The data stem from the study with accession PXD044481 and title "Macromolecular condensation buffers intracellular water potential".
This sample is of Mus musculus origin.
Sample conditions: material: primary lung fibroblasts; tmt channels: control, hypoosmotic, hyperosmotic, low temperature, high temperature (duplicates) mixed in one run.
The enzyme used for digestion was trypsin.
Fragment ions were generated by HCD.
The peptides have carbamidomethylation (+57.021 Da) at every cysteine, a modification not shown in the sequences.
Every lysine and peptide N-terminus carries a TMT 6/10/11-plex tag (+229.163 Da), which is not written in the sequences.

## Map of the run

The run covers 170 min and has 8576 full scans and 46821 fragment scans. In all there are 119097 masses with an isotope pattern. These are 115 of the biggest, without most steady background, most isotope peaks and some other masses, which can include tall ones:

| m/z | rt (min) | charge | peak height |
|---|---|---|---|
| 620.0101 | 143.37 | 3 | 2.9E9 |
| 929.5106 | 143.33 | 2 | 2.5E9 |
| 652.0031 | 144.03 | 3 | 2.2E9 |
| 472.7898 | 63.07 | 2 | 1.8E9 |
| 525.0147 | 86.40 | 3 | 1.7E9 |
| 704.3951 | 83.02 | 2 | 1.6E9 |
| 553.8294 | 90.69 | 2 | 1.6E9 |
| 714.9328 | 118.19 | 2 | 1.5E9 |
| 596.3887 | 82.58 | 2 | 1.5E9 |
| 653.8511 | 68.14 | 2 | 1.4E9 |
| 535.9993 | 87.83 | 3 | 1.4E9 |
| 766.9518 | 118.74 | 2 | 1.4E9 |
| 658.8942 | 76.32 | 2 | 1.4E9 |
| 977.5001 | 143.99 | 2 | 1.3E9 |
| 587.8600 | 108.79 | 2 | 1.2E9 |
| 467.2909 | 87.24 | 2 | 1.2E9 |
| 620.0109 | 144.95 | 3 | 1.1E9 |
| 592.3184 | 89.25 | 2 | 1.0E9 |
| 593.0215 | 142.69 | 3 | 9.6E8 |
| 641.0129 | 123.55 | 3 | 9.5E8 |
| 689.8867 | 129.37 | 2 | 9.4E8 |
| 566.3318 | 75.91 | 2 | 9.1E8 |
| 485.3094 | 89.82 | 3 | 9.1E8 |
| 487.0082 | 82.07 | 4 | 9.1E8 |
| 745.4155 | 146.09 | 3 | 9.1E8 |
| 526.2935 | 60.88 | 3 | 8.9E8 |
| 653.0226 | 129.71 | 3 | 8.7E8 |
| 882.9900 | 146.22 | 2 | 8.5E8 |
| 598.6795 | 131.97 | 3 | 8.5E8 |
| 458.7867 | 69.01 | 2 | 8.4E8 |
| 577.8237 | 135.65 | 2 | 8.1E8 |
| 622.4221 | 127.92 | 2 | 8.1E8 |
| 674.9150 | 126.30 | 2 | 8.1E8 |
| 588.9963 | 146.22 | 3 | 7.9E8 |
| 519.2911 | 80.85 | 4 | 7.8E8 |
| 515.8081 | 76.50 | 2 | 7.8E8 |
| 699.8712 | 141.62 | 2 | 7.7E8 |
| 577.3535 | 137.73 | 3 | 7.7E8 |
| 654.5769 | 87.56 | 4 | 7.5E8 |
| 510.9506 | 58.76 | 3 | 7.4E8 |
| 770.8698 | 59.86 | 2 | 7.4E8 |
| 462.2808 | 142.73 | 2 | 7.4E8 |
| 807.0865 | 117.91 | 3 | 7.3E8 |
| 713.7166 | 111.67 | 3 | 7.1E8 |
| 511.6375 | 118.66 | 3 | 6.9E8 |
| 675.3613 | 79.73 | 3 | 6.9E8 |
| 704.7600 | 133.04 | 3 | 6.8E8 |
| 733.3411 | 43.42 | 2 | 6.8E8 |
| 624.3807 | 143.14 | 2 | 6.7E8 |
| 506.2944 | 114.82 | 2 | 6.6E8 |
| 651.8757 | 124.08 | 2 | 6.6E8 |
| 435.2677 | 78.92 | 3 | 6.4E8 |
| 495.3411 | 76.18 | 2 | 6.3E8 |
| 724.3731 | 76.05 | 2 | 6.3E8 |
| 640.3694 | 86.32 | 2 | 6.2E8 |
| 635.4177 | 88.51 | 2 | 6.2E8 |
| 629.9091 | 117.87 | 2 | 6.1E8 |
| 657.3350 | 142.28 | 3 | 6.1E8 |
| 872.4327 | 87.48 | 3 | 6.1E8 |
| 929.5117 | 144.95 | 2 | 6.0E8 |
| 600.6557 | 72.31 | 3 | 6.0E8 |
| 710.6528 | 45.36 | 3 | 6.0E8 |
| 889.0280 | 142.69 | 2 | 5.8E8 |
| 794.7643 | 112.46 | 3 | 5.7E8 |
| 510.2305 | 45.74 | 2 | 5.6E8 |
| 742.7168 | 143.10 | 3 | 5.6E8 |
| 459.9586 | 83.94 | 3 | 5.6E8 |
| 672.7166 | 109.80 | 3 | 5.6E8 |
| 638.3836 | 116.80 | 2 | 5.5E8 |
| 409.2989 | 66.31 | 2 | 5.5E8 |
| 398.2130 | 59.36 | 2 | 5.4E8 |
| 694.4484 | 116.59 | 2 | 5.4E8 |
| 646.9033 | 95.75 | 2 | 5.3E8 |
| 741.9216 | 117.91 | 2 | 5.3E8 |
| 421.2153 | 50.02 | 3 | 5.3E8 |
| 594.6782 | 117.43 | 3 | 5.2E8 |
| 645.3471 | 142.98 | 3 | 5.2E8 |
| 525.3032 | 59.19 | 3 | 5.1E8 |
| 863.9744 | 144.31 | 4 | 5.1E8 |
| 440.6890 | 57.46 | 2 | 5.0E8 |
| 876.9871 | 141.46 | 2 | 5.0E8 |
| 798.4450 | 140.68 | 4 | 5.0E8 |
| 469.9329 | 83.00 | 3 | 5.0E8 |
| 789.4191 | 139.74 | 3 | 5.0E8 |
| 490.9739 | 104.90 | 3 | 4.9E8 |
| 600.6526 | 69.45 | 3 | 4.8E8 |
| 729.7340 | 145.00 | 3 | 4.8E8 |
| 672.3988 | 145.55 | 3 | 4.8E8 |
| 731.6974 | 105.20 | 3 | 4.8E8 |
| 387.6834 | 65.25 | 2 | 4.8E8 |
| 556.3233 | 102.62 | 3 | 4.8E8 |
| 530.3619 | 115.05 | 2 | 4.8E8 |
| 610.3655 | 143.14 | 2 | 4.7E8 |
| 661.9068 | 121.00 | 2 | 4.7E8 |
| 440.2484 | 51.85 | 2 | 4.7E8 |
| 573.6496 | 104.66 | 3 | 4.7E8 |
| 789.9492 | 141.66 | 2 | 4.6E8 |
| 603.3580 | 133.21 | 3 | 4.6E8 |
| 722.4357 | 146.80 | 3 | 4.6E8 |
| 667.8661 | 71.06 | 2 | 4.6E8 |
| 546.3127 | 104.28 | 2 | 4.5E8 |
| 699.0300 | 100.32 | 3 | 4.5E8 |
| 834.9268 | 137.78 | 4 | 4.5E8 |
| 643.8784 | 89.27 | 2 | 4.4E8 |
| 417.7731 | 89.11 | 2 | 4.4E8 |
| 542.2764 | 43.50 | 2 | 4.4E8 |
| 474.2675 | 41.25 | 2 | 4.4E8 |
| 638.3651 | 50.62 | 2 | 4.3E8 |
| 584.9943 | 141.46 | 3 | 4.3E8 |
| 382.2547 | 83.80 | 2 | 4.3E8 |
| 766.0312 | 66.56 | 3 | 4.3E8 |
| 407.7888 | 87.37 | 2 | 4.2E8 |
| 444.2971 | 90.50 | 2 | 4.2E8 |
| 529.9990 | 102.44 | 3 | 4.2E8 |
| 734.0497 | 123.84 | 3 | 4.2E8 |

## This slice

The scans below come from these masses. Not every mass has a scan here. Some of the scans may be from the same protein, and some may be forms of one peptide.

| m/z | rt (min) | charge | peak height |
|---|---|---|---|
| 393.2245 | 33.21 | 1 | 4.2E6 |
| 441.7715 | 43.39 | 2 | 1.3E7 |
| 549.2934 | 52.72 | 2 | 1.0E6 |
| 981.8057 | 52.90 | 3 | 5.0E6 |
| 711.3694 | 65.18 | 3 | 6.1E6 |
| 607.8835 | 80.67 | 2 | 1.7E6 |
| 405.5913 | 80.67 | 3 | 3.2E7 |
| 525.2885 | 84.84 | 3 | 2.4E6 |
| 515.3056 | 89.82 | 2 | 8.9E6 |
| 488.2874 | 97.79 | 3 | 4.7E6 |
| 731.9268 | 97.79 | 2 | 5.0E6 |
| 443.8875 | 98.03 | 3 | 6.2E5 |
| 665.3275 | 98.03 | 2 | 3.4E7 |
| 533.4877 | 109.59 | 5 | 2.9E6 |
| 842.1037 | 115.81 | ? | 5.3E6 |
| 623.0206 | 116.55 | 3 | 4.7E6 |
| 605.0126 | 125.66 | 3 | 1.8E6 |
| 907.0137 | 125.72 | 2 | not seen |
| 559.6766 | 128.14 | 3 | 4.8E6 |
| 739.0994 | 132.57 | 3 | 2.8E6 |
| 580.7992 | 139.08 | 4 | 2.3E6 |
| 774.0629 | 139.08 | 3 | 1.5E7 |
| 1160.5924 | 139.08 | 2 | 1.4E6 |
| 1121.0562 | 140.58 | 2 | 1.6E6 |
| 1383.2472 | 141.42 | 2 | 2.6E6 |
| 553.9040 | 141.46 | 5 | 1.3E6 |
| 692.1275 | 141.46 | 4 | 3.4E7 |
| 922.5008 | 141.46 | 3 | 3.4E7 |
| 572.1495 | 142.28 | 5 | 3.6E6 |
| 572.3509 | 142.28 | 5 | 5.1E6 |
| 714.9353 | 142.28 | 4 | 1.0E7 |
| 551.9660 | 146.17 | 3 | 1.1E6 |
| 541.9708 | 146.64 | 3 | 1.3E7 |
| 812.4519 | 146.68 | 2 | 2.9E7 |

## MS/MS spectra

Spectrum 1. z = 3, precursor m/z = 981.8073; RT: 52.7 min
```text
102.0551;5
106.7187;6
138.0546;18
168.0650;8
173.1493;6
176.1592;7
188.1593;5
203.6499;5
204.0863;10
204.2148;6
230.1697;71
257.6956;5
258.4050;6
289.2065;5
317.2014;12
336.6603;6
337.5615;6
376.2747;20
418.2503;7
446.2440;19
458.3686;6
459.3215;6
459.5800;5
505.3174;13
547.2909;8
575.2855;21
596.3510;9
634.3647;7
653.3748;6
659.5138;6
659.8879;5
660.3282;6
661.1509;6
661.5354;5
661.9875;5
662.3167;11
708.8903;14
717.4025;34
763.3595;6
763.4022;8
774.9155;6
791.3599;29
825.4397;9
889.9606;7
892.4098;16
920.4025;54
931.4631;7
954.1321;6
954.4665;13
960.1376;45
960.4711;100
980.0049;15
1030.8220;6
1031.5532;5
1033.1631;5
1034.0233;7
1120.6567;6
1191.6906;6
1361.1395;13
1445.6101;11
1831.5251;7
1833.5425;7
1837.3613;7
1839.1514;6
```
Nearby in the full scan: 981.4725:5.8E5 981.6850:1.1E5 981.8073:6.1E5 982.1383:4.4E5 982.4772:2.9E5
Peak labels: no ion series assigned
Plausible peptides: no confident match

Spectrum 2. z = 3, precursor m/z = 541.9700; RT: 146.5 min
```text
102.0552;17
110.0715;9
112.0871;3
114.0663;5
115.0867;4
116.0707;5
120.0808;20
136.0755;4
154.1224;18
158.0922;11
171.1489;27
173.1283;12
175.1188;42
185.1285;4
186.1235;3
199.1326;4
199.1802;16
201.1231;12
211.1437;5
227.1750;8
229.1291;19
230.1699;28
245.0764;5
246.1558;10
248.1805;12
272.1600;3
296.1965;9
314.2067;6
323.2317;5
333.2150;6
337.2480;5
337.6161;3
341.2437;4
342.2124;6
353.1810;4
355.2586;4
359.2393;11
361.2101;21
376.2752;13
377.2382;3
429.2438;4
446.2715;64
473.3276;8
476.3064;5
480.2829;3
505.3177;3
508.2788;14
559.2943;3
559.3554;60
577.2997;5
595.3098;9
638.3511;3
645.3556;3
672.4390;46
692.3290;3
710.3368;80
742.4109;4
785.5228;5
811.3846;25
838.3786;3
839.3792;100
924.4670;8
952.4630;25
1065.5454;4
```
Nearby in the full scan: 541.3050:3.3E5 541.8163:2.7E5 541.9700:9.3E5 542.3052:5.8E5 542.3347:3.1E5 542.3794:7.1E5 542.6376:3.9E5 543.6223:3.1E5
Peak labels:
mz,ion
175.1188,y1
246.1558,y2
359.2393,y3
446.2715,y4
559.3554,y5
672.4390,y6
785.5228,y7
361.2101,b1
508.2788,b2
595.3098,b3
710.3368,b4
839.3792,b5
952.4630,b6
1065.5454,b7
158.0922,y1-NH3
229.1291,y2-NH3
342.2124,y3-NH3
429.2438,y4-NH3
577.2997,b3-H2O
692.3290,b4-H2O
333.2150,a1
480.2829,a2
811.3846,a5
924.4670,a6
173.1283,internal LS-CO
185.1285,internal LA
199.1802,internal IL-CO
201.1231,internal LS
227.1750,internal IL
245.0764,internal DE
272.1600,internal SLA
296.1965,internal LLS-H2O
314.2067,internal LLS
102.0552,imm(E)
112.0871,imm(R-NH3)
120.0808,imm(F)
230.1699,intact tag
Plausible peptides: {"MFSDEILLSLAR": 0.99}
Source protein: Protein O-glucosyltransferase 3 (Poglut3, G5E897)

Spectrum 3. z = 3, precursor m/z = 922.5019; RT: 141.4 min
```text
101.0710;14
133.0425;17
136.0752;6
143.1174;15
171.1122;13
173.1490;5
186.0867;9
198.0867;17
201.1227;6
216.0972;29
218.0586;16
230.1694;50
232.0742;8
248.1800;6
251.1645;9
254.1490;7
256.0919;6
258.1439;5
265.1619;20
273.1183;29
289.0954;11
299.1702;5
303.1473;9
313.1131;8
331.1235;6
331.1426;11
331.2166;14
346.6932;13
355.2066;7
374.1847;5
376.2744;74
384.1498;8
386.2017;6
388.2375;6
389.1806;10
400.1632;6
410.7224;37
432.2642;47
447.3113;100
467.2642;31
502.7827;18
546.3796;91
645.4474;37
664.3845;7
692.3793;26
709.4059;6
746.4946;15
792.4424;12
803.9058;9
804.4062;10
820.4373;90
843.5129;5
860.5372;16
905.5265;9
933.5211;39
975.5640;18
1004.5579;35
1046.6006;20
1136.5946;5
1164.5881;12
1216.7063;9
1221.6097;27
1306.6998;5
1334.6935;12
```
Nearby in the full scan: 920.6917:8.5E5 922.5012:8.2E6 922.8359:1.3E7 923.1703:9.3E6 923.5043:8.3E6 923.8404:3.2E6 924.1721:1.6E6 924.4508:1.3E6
Peak labels:
mz,ion
376.2744,y1
447.3113,y2
546.3796,y3
645.4474,y4
746.4946,y5
860.5372,y6
975.5640,y7
1046.6006,y8
1216.7063,y10
331.2166,b1
432.2642,b2
692.3793,b4
820.4373,b5
933.5211,b6
1004.5579,b7
1164.5881,b8
1221.6097,b9
1334.6935,b10
843.5129,y6-NH3
792.4424,y14-H2O++
664.3845,a4
905.5265,a6
1136.5946,a8
1306.6998,a10
143.1174,internal GI-CO
171.1122,internal GI
186.0867,internal QG
198.0867,internal SQ-H2O
201.1227,internal IS
216.0972,internal SQ
218.0586,internal CG
232.0742,internal AC
258.1439,internal GIS
273.1183,internal SQG
289.0954,internal ACG
299.1702,internal QGL
313.1131,internal DNT-H2O
331.1235,internal DNT
331.1426,internal CGI
386.2017,internal GISQ
389.1806,internal PYQ
101.0710,imm(Q)
133.0425,imm(C(cam))
136.0752,imm(Y)
230.1694,intact tag
Plausible peptides: {"TTPYQIACGISQGLADNTVVAK": 0.99}
Source protein: Threonine--tRNA ligase 1, cytoplasmic (Tars1, Q9D0R2)

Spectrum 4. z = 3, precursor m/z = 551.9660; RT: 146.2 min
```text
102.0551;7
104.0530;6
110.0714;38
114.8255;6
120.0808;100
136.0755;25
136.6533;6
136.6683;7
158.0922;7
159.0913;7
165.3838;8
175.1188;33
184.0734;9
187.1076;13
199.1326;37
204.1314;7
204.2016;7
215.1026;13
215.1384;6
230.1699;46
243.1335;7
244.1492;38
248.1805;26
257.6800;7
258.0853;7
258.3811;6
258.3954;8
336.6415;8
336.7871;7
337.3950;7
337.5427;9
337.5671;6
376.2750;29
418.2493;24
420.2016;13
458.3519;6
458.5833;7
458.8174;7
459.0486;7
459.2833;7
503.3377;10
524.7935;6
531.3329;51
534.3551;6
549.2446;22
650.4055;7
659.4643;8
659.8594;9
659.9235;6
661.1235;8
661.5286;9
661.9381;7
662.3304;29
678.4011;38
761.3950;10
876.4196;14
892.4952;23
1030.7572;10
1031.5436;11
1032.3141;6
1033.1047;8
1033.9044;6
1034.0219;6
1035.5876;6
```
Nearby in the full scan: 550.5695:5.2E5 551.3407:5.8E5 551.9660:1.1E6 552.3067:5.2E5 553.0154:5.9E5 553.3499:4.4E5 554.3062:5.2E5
Peak labels:
mz,ion
175.1188,y1
420.2016,y3
549.2446,y4
662.3304,y5
761.3950,y6
876.4196,y7
418.2493,b2
531.3329,b3
678.4011,b4
892.4952,b6
158.0922,y1-NH3
503.3377,a3
650.4055,a4
187.1076,internal VD-CO
215.1026,internal VD
215.1384,internal TL
243.1335,internal LE
102.0551,imm(E)
104.0530,imm(M)
120.0808,imm(F)
230.1699,intact tag
Plausible peptides: {"STLFVDVLENMR as its M+1 isotope": 0.99}
Source protein: Protocadherin Fat 4 (Fat4, Q2PZL6)

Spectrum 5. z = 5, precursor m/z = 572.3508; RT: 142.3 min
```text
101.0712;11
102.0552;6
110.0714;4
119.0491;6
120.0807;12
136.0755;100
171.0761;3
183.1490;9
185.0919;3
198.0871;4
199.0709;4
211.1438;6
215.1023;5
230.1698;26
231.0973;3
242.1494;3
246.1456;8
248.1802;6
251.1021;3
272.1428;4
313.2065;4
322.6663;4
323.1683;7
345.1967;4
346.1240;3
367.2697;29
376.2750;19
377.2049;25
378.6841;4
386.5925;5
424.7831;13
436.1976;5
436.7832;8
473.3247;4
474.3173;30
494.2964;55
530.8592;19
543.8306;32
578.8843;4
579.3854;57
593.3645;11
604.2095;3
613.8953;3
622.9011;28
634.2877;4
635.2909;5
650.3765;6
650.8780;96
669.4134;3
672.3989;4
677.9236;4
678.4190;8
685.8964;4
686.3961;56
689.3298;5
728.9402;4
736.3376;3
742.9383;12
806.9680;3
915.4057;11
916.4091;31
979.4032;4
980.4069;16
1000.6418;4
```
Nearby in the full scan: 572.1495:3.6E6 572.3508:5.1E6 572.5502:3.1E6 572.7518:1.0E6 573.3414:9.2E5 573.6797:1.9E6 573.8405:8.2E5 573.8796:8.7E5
Peak labels:
mz,ion
376.2750,y1
367.2697,y2++
424.7831,y3++
474.3173,y4++
530.8592,y5++
579.3854,y6++
386.5925,y6+++
622.9011,y7++
345.1967,b1
436.7832,b4++
494.2964,b5++
543.8306,b6++
593.3645,b7++
650.8780,b8++
686.3961,b9++
742.9383,b10++
806.9680,b11++
613.8953,y7-H2O++
677.9236,y8-H2O++
678.4190,y8-NH3++
183.1490,internal PL-CO
185.0919,internal SP
211.1438,internal PL
215.1023,internal DV
242.1494,internal LQ
101.0712,imm(Q)
230.1698,intact tag
Plausible peptides: {"DGLKDVVDALQSPLVDKK as its M+1 isotope": 0.99}
Source protein: Acyl-coenzyme A thioesterase 1 (Acot1, O55137)

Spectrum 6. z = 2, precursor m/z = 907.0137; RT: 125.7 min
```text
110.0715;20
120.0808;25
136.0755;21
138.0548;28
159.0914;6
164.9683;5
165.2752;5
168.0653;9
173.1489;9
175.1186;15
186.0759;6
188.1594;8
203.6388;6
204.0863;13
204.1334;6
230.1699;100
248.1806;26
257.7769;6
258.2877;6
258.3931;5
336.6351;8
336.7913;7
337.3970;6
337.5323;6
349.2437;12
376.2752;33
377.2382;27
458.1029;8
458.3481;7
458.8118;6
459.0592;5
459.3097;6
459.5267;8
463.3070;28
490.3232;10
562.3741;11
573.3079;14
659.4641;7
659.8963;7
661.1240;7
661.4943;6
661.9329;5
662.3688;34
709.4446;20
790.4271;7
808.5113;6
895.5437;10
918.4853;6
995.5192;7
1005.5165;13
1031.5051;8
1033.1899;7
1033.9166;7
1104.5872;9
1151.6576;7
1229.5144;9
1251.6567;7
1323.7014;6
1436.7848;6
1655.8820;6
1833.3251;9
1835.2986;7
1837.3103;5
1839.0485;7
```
Peak labels:
mz,ion
376.2752,y1
463.3070,y2
562.3741,y3
709.4446,y4
808.5113,y5
895.5437,y6
1151.6576,y8
1323.7014,y10
1436.7848,y11
377.2382,b1
490.3232,b2
662.3688,b4
790.4271,b5
918.4853,b6
1005.5165,b7
1104.5872,b8
1251.6567,b9
349.2437,a1
120.0808,imm(F)
230.1699,intact tag
Plausible peptides: {"FLGDQQSVFVSK": 0.99}
Source protein: Lysine-specific demethylase 3A (Kdm3a, Q6PCM1)

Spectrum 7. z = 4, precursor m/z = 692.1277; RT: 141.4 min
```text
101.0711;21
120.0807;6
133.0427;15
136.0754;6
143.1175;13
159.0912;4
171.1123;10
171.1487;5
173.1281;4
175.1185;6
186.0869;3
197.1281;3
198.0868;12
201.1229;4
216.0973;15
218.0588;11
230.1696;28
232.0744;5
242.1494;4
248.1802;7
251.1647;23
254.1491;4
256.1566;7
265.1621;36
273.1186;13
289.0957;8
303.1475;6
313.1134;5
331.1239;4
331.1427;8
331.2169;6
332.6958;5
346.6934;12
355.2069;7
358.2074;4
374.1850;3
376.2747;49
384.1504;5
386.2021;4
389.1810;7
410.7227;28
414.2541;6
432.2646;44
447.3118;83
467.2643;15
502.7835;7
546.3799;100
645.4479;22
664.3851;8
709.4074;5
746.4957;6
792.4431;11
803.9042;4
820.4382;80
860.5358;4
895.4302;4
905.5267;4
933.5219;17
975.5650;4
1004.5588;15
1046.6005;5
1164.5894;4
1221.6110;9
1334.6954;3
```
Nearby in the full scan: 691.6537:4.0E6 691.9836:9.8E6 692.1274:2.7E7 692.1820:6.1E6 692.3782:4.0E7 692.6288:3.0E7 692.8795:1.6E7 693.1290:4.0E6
The same neutral mass as scan 3, in a different charge state and at about the same time. Recurring here: scan 3's y1, y2, y3, y4, y5, y6, y7 and y8.
Peak labels:
mz,ion
376.2747,y1
447.3118,y2
546.3799,y3
645.4479,y4
746.4957,y5
860.5358,y6
975.5650,y7
1046.6005,y8
331.2169,b1
432.2646,b2
820.4382,b5
933.5219,b6
1004.5588,b7
1164.5894,b8
1221.6110,b9
1334.6954,b10
792.4431,y14-H2O++
414.2541,b2-H2O
905.5267,a6
143.1175,internal GI-CO
171.1123,internal GI
173.1281,internal IS-CO
186.0869,internal QG
198.0868,internal SQ-H2O
201.1229,internal IS
216.0973,internal SQ
218.0588,internal CG
232.0744,internal AC
242.1494,internal QI
273.1186,internal SQG
289.0957,internal ACG
313.1134,internal DNT-H2O
331.1239,internal DNT
331.1427,internal CGI
386.2021,internal GISQ
389.1810,internal PYQ
101.0711,imm(Q)
133.0427,imm(C(cam))
136.0754,imm(Y)
230.1696,intact tag
Plausible peptides: {"TTPYQIACGISQGLADNTVVAK": 0.99}
Source protein: Threonine--tRNA ligase 1, cytoplasmic (Tars1, Q9D0R2)

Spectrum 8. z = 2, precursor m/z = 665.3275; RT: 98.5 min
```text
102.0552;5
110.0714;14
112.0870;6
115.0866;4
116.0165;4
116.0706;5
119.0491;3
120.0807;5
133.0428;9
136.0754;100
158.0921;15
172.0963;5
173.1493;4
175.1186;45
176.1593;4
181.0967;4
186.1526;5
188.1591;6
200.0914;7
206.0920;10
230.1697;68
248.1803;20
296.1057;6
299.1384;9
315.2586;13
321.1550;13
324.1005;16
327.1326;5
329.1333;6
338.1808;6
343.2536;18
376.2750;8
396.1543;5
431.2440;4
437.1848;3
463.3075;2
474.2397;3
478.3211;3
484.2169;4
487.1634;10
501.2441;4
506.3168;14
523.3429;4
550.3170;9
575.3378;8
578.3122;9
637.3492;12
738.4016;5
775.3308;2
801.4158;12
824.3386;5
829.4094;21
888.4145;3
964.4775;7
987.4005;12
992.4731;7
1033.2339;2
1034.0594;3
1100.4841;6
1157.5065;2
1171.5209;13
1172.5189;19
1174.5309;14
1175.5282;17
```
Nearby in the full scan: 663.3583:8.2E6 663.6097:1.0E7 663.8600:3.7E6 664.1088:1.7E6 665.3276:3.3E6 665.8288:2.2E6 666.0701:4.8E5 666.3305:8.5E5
Peak labels:
mz,ion
175.1186,y1
338.1808,y2
501.2441,y3
824.3386,y5
987.4005,y6
343.2536,b1
506.3168,b2
829.4094,b4
992.4731,b5
158.0921,y1-NH3
321.1550,y2-NH3
484.2169,y3-NH3
315.2586,a1
478.3211,a2
801.4158,a4
964.4775,a5
296.1057,internal YC-CO
299.1384,internal YY-CO
324.1005,internal YC
327.1326,internal YY
487.1634,internal YCY
112.0870,imm(R-NH3)
133.0428,imm(C(cam))
136.0754,imm(Y)
230.1697,intact tag
Plausible peptides: {"LYCYYYR": 0.95}
Source protein: Protein O-glucosyltransferase 3 (Poglut3, G5E897)

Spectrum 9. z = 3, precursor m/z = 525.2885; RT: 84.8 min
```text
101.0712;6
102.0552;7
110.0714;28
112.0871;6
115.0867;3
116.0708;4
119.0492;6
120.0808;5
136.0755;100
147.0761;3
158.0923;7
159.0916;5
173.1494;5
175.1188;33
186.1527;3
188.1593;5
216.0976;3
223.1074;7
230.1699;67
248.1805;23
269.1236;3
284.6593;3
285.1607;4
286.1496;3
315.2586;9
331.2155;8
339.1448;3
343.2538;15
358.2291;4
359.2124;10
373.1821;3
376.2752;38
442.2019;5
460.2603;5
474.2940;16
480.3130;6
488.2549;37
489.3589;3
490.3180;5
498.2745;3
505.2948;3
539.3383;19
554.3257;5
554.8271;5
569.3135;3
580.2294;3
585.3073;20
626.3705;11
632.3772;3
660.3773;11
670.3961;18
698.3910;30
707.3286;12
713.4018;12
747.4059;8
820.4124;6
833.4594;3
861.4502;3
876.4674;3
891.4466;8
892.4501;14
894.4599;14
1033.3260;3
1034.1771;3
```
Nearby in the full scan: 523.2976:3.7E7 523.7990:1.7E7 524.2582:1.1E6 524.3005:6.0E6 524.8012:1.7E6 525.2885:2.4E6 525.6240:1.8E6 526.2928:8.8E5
Peak labels:
mz,ion
376.2752,y1
539.3383,y2
626.3705,y3
713.4018,y4
876.4674,y5
359.2124,b1
488.2549,b2
585.3073,b3
698.3910,b4
861.4502,b5
331.2155,a1
460.2603,a2
670.3961,a4
833.4594,a5
102.0552,imm(E)
136.0755,imm(Y)
230.1699,intact tag
Plausible peptides: {"EEPLYSSYK": 0.99}
Source protein: Anoctamin-10 (Ano10, Q8BH79)

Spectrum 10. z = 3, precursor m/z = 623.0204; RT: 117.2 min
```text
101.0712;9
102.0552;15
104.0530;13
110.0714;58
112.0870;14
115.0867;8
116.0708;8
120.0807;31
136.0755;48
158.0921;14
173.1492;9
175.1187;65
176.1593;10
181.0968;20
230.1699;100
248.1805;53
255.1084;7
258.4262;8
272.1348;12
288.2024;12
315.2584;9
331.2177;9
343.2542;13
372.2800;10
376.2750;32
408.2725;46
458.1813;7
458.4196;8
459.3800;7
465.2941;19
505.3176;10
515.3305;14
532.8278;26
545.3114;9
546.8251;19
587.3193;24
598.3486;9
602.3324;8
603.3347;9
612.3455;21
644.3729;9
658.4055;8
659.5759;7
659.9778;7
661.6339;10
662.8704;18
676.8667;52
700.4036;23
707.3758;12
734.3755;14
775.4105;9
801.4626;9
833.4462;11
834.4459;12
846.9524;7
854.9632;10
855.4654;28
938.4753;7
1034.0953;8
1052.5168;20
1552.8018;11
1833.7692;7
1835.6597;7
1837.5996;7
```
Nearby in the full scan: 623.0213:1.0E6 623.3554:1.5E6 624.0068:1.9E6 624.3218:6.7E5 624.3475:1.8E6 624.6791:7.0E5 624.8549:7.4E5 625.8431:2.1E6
Peak labels:
mz,ion
175.1187,y1
515.3305,y4
644.3729,y5
775.4105,y6
938.4753,y7
1052.5168,y8
343.2542,b1
408.2725,b3++
465.2941,b4++
546.8251,b5++
612.3455,b6++
676.8667,b7++
158.0921,y1-NH3
272.1348,y2-NH3
603.3347,b6-H2O++
315.2584,a1
102.0552,imm(E)
104.0530,imm(M)
112.0870,imm(R-NH3)
136.0755,imm(Y)
230.1699,intact tag
Plausible peptides: {"LKDNYMEILNR": 0.99}
Source protein: Phospholipid-transporting ATPase IH (Atp11a, P98197)

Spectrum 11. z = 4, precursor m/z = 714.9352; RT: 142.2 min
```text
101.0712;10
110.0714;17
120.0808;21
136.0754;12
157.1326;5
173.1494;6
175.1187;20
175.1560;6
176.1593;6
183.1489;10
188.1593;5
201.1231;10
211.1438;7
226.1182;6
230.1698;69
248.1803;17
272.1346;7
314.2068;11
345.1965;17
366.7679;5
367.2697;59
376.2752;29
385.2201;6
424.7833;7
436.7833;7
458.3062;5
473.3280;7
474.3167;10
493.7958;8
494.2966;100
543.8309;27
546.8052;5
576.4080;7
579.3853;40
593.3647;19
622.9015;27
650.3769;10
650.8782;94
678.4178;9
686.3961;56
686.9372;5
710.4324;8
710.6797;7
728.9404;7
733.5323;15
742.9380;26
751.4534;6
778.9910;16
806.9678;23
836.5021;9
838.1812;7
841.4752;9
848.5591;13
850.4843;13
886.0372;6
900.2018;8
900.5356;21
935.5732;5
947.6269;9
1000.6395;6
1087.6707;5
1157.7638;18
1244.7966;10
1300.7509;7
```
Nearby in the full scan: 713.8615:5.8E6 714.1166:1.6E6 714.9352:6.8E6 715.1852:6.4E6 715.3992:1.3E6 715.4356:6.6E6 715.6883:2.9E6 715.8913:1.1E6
Peak labels:
mz,ion
376.2752,y1
733.5323,y2
367.2697,y2++
848.5591,y3
424.7833,y3++
947.6269,y4
474.3167,y4++
1157.7638,y6
579.3853,y6++
1244.7966,y7
622.9015,y7++
686.9372,y8++
778.9910,y10++
836.5021,y11++
886.0372,y12++
935.5732,y13++
838.1812,y17+++
345.1965,b1
436.7833,b4++
494.2966,b5++
543.8309,b6++
593.3647,b7++
1300.7509,b8
650.8782,b8++
686.3961,b9++
742.9380,b10++
806.9678,b11++
850.4843,b12++
678.4178,y8-NH3++
841.4752,b12-H2O++
710.4324,precursor-H2O++++
710.6797,precursor-NH3++++
183.1489,internal PL-CO
211.1438,internal PL
101.0712,imm(Q)
230.1698,intact tag
Plausible peptides: {"DGLKDVVDALQSPLVDKK": 0.99}
Source protein: Acyl-coenzyme A thioesterase 1 (Acot1, O55137)

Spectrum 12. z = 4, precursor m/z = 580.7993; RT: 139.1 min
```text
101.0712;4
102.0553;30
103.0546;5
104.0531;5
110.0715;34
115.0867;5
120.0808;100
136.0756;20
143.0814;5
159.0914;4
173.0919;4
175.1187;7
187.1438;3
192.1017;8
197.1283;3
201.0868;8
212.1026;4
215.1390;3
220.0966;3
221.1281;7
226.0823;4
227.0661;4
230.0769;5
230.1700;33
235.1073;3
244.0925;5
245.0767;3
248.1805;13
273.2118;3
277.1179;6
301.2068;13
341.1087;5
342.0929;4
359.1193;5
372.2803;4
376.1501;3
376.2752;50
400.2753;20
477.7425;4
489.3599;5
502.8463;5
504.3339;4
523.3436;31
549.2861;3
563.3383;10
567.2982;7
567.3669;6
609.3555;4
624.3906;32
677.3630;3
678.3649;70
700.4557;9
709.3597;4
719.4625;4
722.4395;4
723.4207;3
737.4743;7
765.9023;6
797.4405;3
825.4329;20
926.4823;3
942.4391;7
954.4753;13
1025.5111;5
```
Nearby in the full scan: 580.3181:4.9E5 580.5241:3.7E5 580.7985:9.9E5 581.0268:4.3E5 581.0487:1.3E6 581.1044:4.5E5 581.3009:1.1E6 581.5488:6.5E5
Peak labels:
mz,ion
376.2752,y1
523.3436,y2
624.3906,y3
737.4743,y4
301.2068,b1
400.2753,b2
563.3383,b3
678.3649,b4
825.4329,b5
954.4753,b6
1025.5111,b7
719.4625,y4-H2O
273.2118,a1
372.2803,a2
797.4405,a5
926.4823,a6
115.0867,internal AA-CO
143.0814,internal AA
173.0919,internal EA-CO
187.1438,internal LT-CO
197.1283,internal LT-H2O
201.0868,internal EA
215.1390,internal LT
226.0823,internal NE-H2O
227.0661,internal ED-H2O
230.0769,internal DN
244.0925,internal NE
245.0767,internal ED
277.1179,internal FE
341.1087,internal EDN-H2O
359.1193,internal EDN
102.0553,imm(E)
120.0808,imm(F)
136.0756,imm(Y)
230.1700,intact tag
Plausible peptides: {"AVYDFEAAEDNELTFK": 0.99}
Source protein: Signal transducing adapter molecule 1 (Stam, P70297)

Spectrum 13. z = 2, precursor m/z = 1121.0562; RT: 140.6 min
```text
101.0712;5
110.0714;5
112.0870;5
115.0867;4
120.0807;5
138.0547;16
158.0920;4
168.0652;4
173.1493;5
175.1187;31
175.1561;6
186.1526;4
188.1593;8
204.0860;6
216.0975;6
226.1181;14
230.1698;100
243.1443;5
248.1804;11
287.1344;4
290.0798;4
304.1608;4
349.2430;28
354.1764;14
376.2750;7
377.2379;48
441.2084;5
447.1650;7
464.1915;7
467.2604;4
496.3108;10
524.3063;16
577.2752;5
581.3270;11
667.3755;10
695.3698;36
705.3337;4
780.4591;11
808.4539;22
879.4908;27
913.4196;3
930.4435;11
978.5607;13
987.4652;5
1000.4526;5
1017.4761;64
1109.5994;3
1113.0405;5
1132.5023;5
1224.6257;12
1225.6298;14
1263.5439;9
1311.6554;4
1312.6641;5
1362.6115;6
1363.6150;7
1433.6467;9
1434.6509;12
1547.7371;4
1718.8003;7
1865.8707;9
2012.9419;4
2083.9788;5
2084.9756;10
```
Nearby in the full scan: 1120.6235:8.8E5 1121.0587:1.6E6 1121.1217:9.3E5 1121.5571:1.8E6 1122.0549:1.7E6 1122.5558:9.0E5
Peak labels:
mz,ion
175.1187,y1
304.1608,y2
464.1915,y3
577.2752,y4
705.3337,y5
930.4435,y7
1017.4761,y8
1132.5023,y9
1263.5439,y10
1362.6115,y11
1433.6467,y12
377.2379,b1
524.3063,b2
581.3270,b3
695.3698,b4
808.4539,b5
879.4908,b6
978.5607,b7
1109.5994,b8
1224.6257,b9
1311.6554,b10
158.0920,y1-NH3
287.1344,y2-NH3
447.1650,y3-NH3
913.4196,y7-NH3
1000.4526,y8-NH3
349.2430,a1
496.3108,a2
667.3755,a4
780.4591,a5
226.1181,internal PQ
290.0798,internal CE
354.1764,internal PQQ
441.2084,internal SPQQ
467.2604,internal PQQI
101.0712,imm(Q)
112.0870,imm(R-NH3)
120.0807,imm(F)
230.1698,intact tag
1225.6298,b9 isotope
1312.6641,b10 isotope
1363.6150,y11 isotope
1434.6509,y12 isotope
Plausible peptides: {"FFGNLAVMDSPQQICER": 0.99}
Source protein: 26S proteasome non-ATPase regulatory subunit 5 (Psmd5, Q8BJY1)

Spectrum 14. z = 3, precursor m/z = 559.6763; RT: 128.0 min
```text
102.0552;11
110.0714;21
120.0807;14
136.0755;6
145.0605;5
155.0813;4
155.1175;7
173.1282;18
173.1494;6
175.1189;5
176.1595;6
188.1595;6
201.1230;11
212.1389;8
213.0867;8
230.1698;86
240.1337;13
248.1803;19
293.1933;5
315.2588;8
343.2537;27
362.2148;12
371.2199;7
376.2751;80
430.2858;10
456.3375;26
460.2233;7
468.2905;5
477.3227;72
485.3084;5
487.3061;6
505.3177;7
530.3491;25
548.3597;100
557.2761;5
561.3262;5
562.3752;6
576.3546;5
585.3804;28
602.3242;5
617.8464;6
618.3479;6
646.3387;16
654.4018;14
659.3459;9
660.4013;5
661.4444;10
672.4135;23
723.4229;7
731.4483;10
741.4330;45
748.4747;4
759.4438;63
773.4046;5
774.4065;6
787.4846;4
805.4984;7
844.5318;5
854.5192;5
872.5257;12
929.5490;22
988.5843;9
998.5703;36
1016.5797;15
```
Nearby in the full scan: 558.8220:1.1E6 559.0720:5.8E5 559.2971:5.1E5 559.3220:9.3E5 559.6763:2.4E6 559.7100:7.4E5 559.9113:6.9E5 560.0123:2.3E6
Peak labels:
mz,ion
376.2751,y1
477.3227,y2
548.3597,y3
661.4444,y4
748.4747,y5
805.4984,y6
343.2537,b1
456.3375,b2
585.3804,b3
672.4135,b4
759.4438,b5
872.5257,b6
929.5490,b7
1016.5797,b8
530.3491,y3-H2O
731.4483,y5-NH3
787.4846,y6-H2O
988.5843,y8-NH3
654.4018,b4-H2O
741.4330,b5-H2O
854.5192,b6-H2O
998.5703,b8-H2O
315.2588,a1
844.5318,a6
145.0605,internal GS
173.1282,internal SL-CO
201.1230,internal SL
102.0552,imm(E)
230.1698,intact tag
Plausible peptides: {"LIESSLGSIATK": 0.99}
Source protein: Phosphatidylinositol 4-phosphate 3-kinase C2 domain-containing subunit alpha (Pik3c2a, Q61194)

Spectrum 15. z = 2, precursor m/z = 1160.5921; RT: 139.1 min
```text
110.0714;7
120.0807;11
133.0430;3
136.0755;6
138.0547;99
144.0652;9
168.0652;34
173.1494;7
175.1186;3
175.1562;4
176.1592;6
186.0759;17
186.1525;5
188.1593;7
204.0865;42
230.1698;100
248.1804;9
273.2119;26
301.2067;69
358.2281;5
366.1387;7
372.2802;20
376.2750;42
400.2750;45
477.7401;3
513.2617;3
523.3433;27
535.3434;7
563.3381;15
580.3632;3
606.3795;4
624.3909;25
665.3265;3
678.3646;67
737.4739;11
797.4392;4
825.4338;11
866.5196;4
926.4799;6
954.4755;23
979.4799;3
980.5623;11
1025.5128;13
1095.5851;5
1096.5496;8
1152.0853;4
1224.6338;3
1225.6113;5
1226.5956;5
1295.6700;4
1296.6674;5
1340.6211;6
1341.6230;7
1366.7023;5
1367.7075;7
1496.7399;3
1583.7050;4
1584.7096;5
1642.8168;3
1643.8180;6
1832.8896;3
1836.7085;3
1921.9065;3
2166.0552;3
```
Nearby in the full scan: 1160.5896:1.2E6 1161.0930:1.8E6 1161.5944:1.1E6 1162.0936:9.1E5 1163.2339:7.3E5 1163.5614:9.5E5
The same neutral mass as scan 12, in a different charge state and at about the same time. The peaks in common include scan 12's b4, b5, b6, b7, y1, y2, y3 and y4.
Peak labels:
mz,ion
376.2750,y1
523.3433,y2
624.3909,y3
737.4739,y4
866.5196,y5
980.5623,y6
1095.5851,y7
1224.6338,y8
1295.6700,y9
1366.7023,y10
1642.8168,y12
301.2067,b1
400.2750,b2
563.3381,b3
678.3646,b4
825.4338,b5
954.4755,b6
1025.5128,b7
1096.5496,b8
1340.6211,b10
1583.7050,b12
606.3795,y3-H2O
273.2119,a1
372.2802,a2
535.3434,a3
797.4392,a5
926.4799,a6
1152.0853,precursor-NH3++
120.0807,imm(F)
136.0755,imm(Y)
230.1698,intact tag
1296.6674,y9 isotope
1341.6230,b10 isotope
1367.7075,y10 isotope
1584.7096,b12 isotope
Plausible peptides: {"AVYDFEAAEDNELTFK": 0.99}
Source protein: Signal transducing adapter molecule 1 (Stam, P70297)

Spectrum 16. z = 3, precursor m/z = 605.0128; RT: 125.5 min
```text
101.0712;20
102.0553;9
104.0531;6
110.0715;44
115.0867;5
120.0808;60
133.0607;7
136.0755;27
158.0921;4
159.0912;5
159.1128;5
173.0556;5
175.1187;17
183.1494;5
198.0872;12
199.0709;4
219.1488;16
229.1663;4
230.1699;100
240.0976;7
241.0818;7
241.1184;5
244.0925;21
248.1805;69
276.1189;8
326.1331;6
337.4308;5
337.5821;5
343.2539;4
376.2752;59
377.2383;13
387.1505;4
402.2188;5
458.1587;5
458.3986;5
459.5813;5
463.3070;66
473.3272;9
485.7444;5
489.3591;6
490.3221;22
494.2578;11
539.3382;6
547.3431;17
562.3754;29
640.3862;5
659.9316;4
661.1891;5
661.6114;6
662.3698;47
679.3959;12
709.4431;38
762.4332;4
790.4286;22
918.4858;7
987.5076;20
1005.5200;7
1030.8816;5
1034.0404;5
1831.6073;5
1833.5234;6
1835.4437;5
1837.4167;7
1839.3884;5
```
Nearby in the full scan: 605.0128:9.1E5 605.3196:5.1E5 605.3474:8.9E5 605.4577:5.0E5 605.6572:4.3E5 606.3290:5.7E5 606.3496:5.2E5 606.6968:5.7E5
Same neutral mass as scan 6, at another charge and at about the same time. Shared peaks include that scan's b4, b5, b6, b7, y1, y2, y3 and y4.
Peak labels:
mz,ion
376.2752,y1
463.3070,y2
562.3754,y3
709.4431,y4
377.2383,b1
490.3221,b2
547.3431,b3
662.3698,b4
790.4286,b5
918.4858,b6
1005.5200,b7
987.5076,b7-H2O
762.4332,a5
173.0556,internal GD
244.0925,internal DQ
101.0712,imm(Q)
120.0808,imm(F)
230.1699,intact tag
Plausible peptides: {"FLGDQQSVFVSK": 0.99}
Source protein: Lysine-specific demethylase 3A (Kdm3a, Q6PCM1)

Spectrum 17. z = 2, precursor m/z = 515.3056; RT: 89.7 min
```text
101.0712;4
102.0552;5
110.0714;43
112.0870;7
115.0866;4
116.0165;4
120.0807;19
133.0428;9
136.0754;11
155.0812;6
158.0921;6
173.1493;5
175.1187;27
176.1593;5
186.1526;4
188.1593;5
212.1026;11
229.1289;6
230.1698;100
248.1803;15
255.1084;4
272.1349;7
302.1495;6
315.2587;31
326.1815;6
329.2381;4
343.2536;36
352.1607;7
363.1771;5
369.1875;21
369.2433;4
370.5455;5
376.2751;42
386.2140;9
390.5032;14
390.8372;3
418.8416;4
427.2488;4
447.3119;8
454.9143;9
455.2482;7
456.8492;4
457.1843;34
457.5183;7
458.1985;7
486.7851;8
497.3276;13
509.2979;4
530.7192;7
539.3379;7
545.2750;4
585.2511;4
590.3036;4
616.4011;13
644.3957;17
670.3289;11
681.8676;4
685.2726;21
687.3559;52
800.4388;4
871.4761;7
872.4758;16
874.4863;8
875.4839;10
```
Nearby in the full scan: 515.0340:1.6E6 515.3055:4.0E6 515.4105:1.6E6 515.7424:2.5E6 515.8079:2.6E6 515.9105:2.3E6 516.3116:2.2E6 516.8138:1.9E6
Peak labels:
mz,ion
175.1187,y1
386.2140,y3
590.3036,y5
687.3559,y6
343.2536,b1
497.3276,b3
644.3957,b4
158.0921,y1-NH3
272.1349,y2-NH3
369.1875,y3-NH3
670.3289,y6-NH3
315.2587,a1
616.4011,a4
302.1495,internal PGF
112.0870,imm(R-NH3)
120.0807,imm(F)
230.1698,intact tag
Plausible peptides: {"LPGFPNR": 0.98}
Source protein: Phosphatidylinositol 4-phosphate 3-kinase C2 domain-containing subunit alpha (Pik3c2a, Q61194)

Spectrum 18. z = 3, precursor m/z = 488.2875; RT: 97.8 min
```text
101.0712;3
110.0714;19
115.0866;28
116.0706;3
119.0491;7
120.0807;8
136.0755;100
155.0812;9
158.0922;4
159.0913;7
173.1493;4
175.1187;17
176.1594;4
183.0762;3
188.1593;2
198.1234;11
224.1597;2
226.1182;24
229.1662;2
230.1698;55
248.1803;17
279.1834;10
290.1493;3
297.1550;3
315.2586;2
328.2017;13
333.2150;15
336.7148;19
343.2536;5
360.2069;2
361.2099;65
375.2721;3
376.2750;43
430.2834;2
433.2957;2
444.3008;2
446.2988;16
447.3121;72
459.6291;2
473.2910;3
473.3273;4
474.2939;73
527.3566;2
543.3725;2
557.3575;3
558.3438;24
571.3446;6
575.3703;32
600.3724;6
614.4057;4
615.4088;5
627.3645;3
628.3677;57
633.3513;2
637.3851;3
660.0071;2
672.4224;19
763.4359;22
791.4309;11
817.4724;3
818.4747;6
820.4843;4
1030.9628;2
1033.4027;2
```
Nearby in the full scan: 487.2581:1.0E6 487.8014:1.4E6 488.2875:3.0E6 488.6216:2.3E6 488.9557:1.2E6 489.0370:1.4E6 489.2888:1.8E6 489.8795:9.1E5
Peak labels:
mz,ion
376.2750,y1
447.3121,y2
224.1597,y2++
575.3703,y3
672.4224,y4
336.7148,y4++
361.2099,b1
474.2939,b2
571.3446,b3
628.3677,b4
791.4309,b5
430.2834,y2-NH3
557.3575,y3-H2O
558.3438,y3-NH3
328.2017,y4-NH3++
333.2150,a1
446.2988,a2
600.3724,a4
763.4359,a5
155.0812,internal PG
198.1234,internal PQ-CO
226.1182,internal PQ
297.1550,internal PQA
101.0712,imm(Q)
136.0755,imm(Y)
230.1698,intact tag
Plausible peptides: {"MIPGYPQAK": 0.99}
Source protein: Anoctamin-10 (Ano10, Q8BH79)

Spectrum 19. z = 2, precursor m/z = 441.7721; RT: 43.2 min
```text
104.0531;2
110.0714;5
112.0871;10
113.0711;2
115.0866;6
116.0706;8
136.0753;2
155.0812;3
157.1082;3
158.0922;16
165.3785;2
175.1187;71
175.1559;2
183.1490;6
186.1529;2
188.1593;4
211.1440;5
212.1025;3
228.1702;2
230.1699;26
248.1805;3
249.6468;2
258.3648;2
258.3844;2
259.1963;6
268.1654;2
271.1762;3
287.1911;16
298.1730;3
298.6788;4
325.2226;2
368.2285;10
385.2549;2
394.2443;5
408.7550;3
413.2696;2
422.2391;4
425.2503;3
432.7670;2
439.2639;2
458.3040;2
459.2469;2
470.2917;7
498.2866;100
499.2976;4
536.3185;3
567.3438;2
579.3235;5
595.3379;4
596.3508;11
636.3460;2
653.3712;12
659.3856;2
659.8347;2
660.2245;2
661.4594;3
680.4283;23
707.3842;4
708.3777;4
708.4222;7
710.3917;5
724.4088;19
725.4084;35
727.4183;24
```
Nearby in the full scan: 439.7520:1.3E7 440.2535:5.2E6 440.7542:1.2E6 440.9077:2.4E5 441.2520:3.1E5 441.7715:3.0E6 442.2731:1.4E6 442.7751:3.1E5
Peak labels:
mz,ion
175.1187,y1
385.2549,y3
499.2976,y5
596.3508,y6
298.6788,y6++
287.1911,b1
498.2866,b4
595.3379,b5
708.4222,b6
157.1082,y1-H2O
158.0922,y1-NH3
271.1762,y2-NH3
368.2285,y3-NH3
425.2503,y4-NH3
579.3235,y6-NH3
259.1963,a1
413.2696,a3
470.2917,a4
567.3438,a5
680.4283,a6
432.7670,precursor-H2O++
155.0812,internal PG
183.1490,internal PL-CO
211.1440,internal PL
212.1025,internal PGG
268.1654,internal GPL
422.2391,internal PGGPL
112.0871,imm(R-NH3)
230.1699,intact tag
Plausible peptides: {"GPGGPLR": 0.95}
Source protein: Short transient receptor potential channel 2 (Trpc2, Q9R244) (or a close relative)

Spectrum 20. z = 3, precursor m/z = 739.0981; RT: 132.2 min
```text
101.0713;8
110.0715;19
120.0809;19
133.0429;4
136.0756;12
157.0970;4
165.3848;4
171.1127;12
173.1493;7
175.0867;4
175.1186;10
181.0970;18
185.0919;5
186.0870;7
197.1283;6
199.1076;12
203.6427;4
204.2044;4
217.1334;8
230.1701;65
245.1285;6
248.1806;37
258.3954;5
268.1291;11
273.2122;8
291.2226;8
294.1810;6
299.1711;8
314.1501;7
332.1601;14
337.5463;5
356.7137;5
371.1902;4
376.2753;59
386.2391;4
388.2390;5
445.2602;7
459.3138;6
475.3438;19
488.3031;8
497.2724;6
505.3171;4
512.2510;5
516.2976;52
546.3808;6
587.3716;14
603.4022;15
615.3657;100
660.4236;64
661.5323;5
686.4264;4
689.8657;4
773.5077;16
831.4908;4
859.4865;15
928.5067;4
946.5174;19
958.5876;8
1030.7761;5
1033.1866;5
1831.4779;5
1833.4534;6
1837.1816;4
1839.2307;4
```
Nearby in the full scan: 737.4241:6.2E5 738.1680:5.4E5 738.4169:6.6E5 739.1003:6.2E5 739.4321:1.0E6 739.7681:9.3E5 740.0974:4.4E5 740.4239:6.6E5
Peak labels:
mz,ion
376.2753,y1
475.3438,y2
546.3808,y3
603.4022,y4
660.4236,y5
773.5077,y6
958.5876,y8
388.2390,b2
445.2602,b3
516.2976,b4
615.3657,b5
859.4865,b7
946.5174,b8
928.5067,b8-H2O
488.3031,a4
587.3716,a5
831.4908,a7
157.0970,internal SP-CO
171.1127,internal AV
181.0970,internal PT-H2O
185.0919,internal SP
186.0870,internal GQ
197.1283,internal VP
199.1076,internal PT
217.1334,internal PF-CO
245.1285,internal PF
299.1711,internal LGQ
314.1501,internal PFS-H2O
332.1601,internal PFS
497.2724,internal PTLGQ
101.0713,imm(Q)
120.0809,imm(F)
230.1701,intact tag
Plausible peptides: {"SAGAVPFSPTLGQIGGAVK": 0.99}
Source protein: Phosphatidylinositol 4-phosphate 3-kinase C2 domain-containing subunit alpha (Pik3c2a, Q61194)

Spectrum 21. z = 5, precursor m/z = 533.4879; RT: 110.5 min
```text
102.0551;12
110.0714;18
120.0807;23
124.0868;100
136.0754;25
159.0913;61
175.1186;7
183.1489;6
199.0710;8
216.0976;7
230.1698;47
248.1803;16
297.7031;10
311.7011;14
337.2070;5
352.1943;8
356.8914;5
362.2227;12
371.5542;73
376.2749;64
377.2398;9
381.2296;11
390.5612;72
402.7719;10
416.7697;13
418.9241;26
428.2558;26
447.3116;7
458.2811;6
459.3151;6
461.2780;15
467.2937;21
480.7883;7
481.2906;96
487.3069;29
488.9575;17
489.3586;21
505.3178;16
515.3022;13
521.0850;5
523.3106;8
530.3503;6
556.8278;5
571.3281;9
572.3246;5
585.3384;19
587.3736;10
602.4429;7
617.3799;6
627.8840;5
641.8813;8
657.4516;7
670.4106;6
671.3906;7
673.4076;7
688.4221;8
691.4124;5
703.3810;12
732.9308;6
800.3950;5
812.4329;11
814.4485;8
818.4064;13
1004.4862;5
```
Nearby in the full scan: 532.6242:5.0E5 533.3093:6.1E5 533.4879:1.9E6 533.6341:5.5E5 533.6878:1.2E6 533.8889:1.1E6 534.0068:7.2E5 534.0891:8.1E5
Peak labels: no ion series assigned
Plausible peptides: no peptide assigned

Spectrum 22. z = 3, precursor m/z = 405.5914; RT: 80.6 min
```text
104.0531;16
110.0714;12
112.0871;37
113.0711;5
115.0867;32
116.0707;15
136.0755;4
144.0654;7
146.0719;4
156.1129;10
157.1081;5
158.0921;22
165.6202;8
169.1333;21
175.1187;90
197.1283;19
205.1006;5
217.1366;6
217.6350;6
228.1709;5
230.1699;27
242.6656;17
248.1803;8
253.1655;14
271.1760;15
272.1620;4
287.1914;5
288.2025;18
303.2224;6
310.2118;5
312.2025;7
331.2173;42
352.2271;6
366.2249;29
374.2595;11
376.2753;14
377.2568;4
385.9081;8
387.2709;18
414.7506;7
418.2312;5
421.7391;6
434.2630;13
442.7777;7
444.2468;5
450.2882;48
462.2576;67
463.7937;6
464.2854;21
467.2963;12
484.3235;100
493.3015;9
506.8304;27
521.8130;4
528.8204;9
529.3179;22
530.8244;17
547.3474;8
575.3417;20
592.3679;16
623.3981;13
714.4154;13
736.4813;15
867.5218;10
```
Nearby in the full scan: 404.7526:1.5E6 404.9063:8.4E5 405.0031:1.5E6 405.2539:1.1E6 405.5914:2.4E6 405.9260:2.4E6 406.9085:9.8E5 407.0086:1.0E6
Peak labels:
mz,ion
175.1187,y1
288.2025,y2
387.2709,y3
484.3235,y4
242.6656,y4++
377.2568,y6++
442.7777,y7++
331.2173,b1
462.2576,b2
575.3417,b3
366.2249,b4++
414.7506,b5++
464.2854,b6++
157.1081,y1-H2O
158.0921,y1-NH3
271.1760,y2-NH3
467.2963,y4-NH3
623.3981,y5-NH3
312.2025,y5-NH3++
736.4813,y6-NH3
867.5218,y7-NH3
444.2468,b2-H2O
714.4154,b4-NH3
303.2224,a1
434.2630,a2
547.3474,a3
169.1333,internal PV-CO
197.1283,internal PV
310.2118,internal PVL
104.0531,imm(M)
112.0871,imm(R-NH3)
230.1699,intact tag
Plausible peptides: {"TMLRPVLR": 0.99}
Source protein: Rho guanine nucleotide exchange factor 1 (Arhgef1, Q61210)

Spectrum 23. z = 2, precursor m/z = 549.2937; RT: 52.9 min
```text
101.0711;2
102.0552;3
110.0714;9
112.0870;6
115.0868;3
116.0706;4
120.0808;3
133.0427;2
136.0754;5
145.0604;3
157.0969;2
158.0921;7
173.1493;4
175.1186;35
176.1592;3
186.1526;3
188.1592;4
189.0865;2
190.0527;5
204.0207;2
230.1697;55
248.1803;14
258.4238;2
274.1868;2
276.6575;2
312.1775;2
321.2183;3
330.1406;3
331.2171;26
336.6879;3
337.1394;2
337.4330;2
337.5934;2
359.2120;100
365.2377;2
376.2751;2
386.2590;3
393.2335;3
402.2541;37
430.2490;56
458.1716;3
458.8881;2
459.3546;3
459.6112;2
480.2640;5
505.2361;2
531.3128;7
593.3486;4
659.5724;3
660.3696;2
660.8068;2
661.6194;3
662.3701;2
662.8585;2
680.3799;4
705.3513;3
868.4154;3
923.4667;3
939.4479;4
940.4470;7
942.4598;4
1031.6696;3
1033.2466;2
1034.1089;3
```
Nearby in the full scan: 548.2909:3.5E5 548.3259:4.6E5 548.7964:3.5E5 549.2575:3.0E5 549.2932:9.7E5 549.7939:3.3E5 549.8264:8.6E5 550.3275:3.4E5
Peak labels:
mz,ion
175.1186,y1
505.2361,y5
705.3513,y7
393.2335,b1
480.2640,b2
593.3486,b3
680.3799,b4
923.4667,b7
158.0921,y1-NH3
330.1406,y3-NH3
662.3701,b4-H2O
365.2377,a1
112.0870,imm(R-NH3)
136.0754,imm(Y)
230.1697,intact tag
Plausible peptides: {"YSISAGDR": 0.98}
Source protein: Protocadherin Fat 4 (Fat4, Q2PZL6)

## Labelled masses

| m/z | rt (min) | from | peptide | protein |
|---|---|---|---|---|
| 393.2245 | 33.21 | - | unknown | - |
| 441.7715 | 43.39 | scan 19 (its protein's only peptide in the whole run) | GPGGPLR | Trpc2 (or a close relative) (rests on one peptide) |
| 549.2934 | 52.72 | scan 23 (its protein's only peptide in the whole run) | YSISAGDR | Fat4 (rests on one peptide) |
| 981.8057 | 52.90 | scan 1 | unknown | - |
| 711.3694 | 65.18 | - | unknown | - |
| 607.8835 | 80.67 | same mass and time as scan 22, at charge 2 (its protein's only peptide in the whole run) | TMLRPVLR | Arhgef1 (rests on one peptide) |
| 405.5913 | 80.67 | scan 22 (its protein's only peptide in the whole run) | TMLRPVLR | Arhgef1 (rests on one peptide) |
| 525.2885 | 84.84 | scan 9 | EEPLYSSYK | Ano10 |
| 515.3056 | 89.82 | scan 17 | LPGFPNR | Pik3c2a |
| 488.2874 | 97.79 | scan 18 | MIPGYPQAK | Ano10 |
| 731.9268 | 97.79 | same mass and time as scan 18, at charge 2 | MIPGYPQAK | Ano10 |
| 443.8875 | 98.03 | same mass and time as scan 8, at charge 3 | LYCYYYR | Poglut3 |
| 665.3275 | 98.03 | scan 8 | LYCYYYR | Poglut3 |
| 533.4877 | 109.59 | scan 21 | unknown | - |
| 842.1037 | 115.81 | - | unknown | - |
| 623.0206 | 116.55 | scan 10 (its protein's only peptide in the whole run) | LKDNYMEILNR | Atp11a (rests on one peptide) |
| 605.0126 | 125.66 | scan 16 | FLGDQQSVFVSK | Kdm3a |
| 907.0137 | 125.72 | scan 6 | FLGDQQSVFVSK | Kdm3a |
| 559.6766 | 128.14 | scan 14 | LIESSLGSIATK | Pik3c2a |
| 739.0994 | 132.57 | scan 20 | SAGAVPFSPTLGQIGGAVK | Pik3c2a |
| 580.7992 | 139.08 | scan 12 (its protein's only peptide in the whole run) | AVYDFEAAEDNELTFK | Stam (rests on one peptide) |
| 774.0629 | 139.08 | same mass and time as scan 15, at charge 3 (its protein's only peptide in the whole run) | AVYDFEAAEDNELTFK | Stam (rests on one peptide) |
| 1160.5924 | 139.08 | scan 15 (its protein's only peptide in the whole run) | AVYDFEAAEDNELTFK | Stam (rests on one peptide) |
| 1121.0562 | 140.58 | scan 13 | FFGNLAVMDSPQQICER | Psmd5 |
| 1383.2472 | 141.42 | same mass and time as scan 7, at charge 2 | TTPYQIACGISQGLADNTVVAK | Tars1 |
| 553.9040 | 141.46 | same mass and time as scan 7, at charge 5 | TTPYQIACGISQGLADNTVVAK | Tars1 |
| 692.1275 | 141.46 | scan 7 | TTPYQIACGISQGLADNTVVAK | Tars1 |
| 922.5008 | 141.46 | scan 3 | TTPYQIACGISQGLADNTVVAK | Tars1 |
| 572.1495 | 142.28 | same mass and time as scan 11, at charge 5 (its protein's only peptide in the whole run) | DGLKDVVDALQSPLVDKK | Acot1 (rests on one peptide) |
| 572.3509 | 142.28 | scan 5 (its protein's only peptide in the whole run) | DGLKDVVDALQSPLVDKK as its M+1 isotope | Acot1 (rests on one peptide) |
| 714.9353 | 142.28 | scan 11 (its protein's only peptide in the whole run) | DGLKDVVDALQSPLVDKK | Acot1 (rests on one peptide) |
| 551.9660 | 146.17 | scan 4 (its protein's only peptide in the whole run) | STLFVDVLENMR as its M+1 isotope | Fat4 (rests on one peptide) |
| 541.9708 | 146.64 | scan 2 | MFSDEILLSLAR | Poglut3 |
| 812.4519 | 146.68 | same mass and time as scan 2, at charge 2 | MFSDEILLSLAR | Poglut3 |

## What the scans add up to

- Scans 2 and 8: 2 peptides of Protein O-glucosyltransferase 3 (Poglut3, G5E897). These scans cover residues 212-223 and 453-459 of its 503 residues.
- Scans 4 and 23: 2 peptides of Protocadherin Fat 4 (Fat4, Q2PZL6). These scans cover residues 726-733 and 1318-1329 of its 4981 residues.
- Scans 9 and 18: 2 peptides of Anoctamin-10 (Ano10, Q8BH79). These scans cover residues 142-150 and 301-309 of its 659 residues.
- Scans 14, 17 and 20: 3 peptides of Phosphatidylinositol 4-phosphate 3-kinase C2 domain-containing subunit alpha (Pik3c2a, Q61194). These scans cover residues 1374-1385, 1482-1488 and 1546-1564 of its 1686 residues.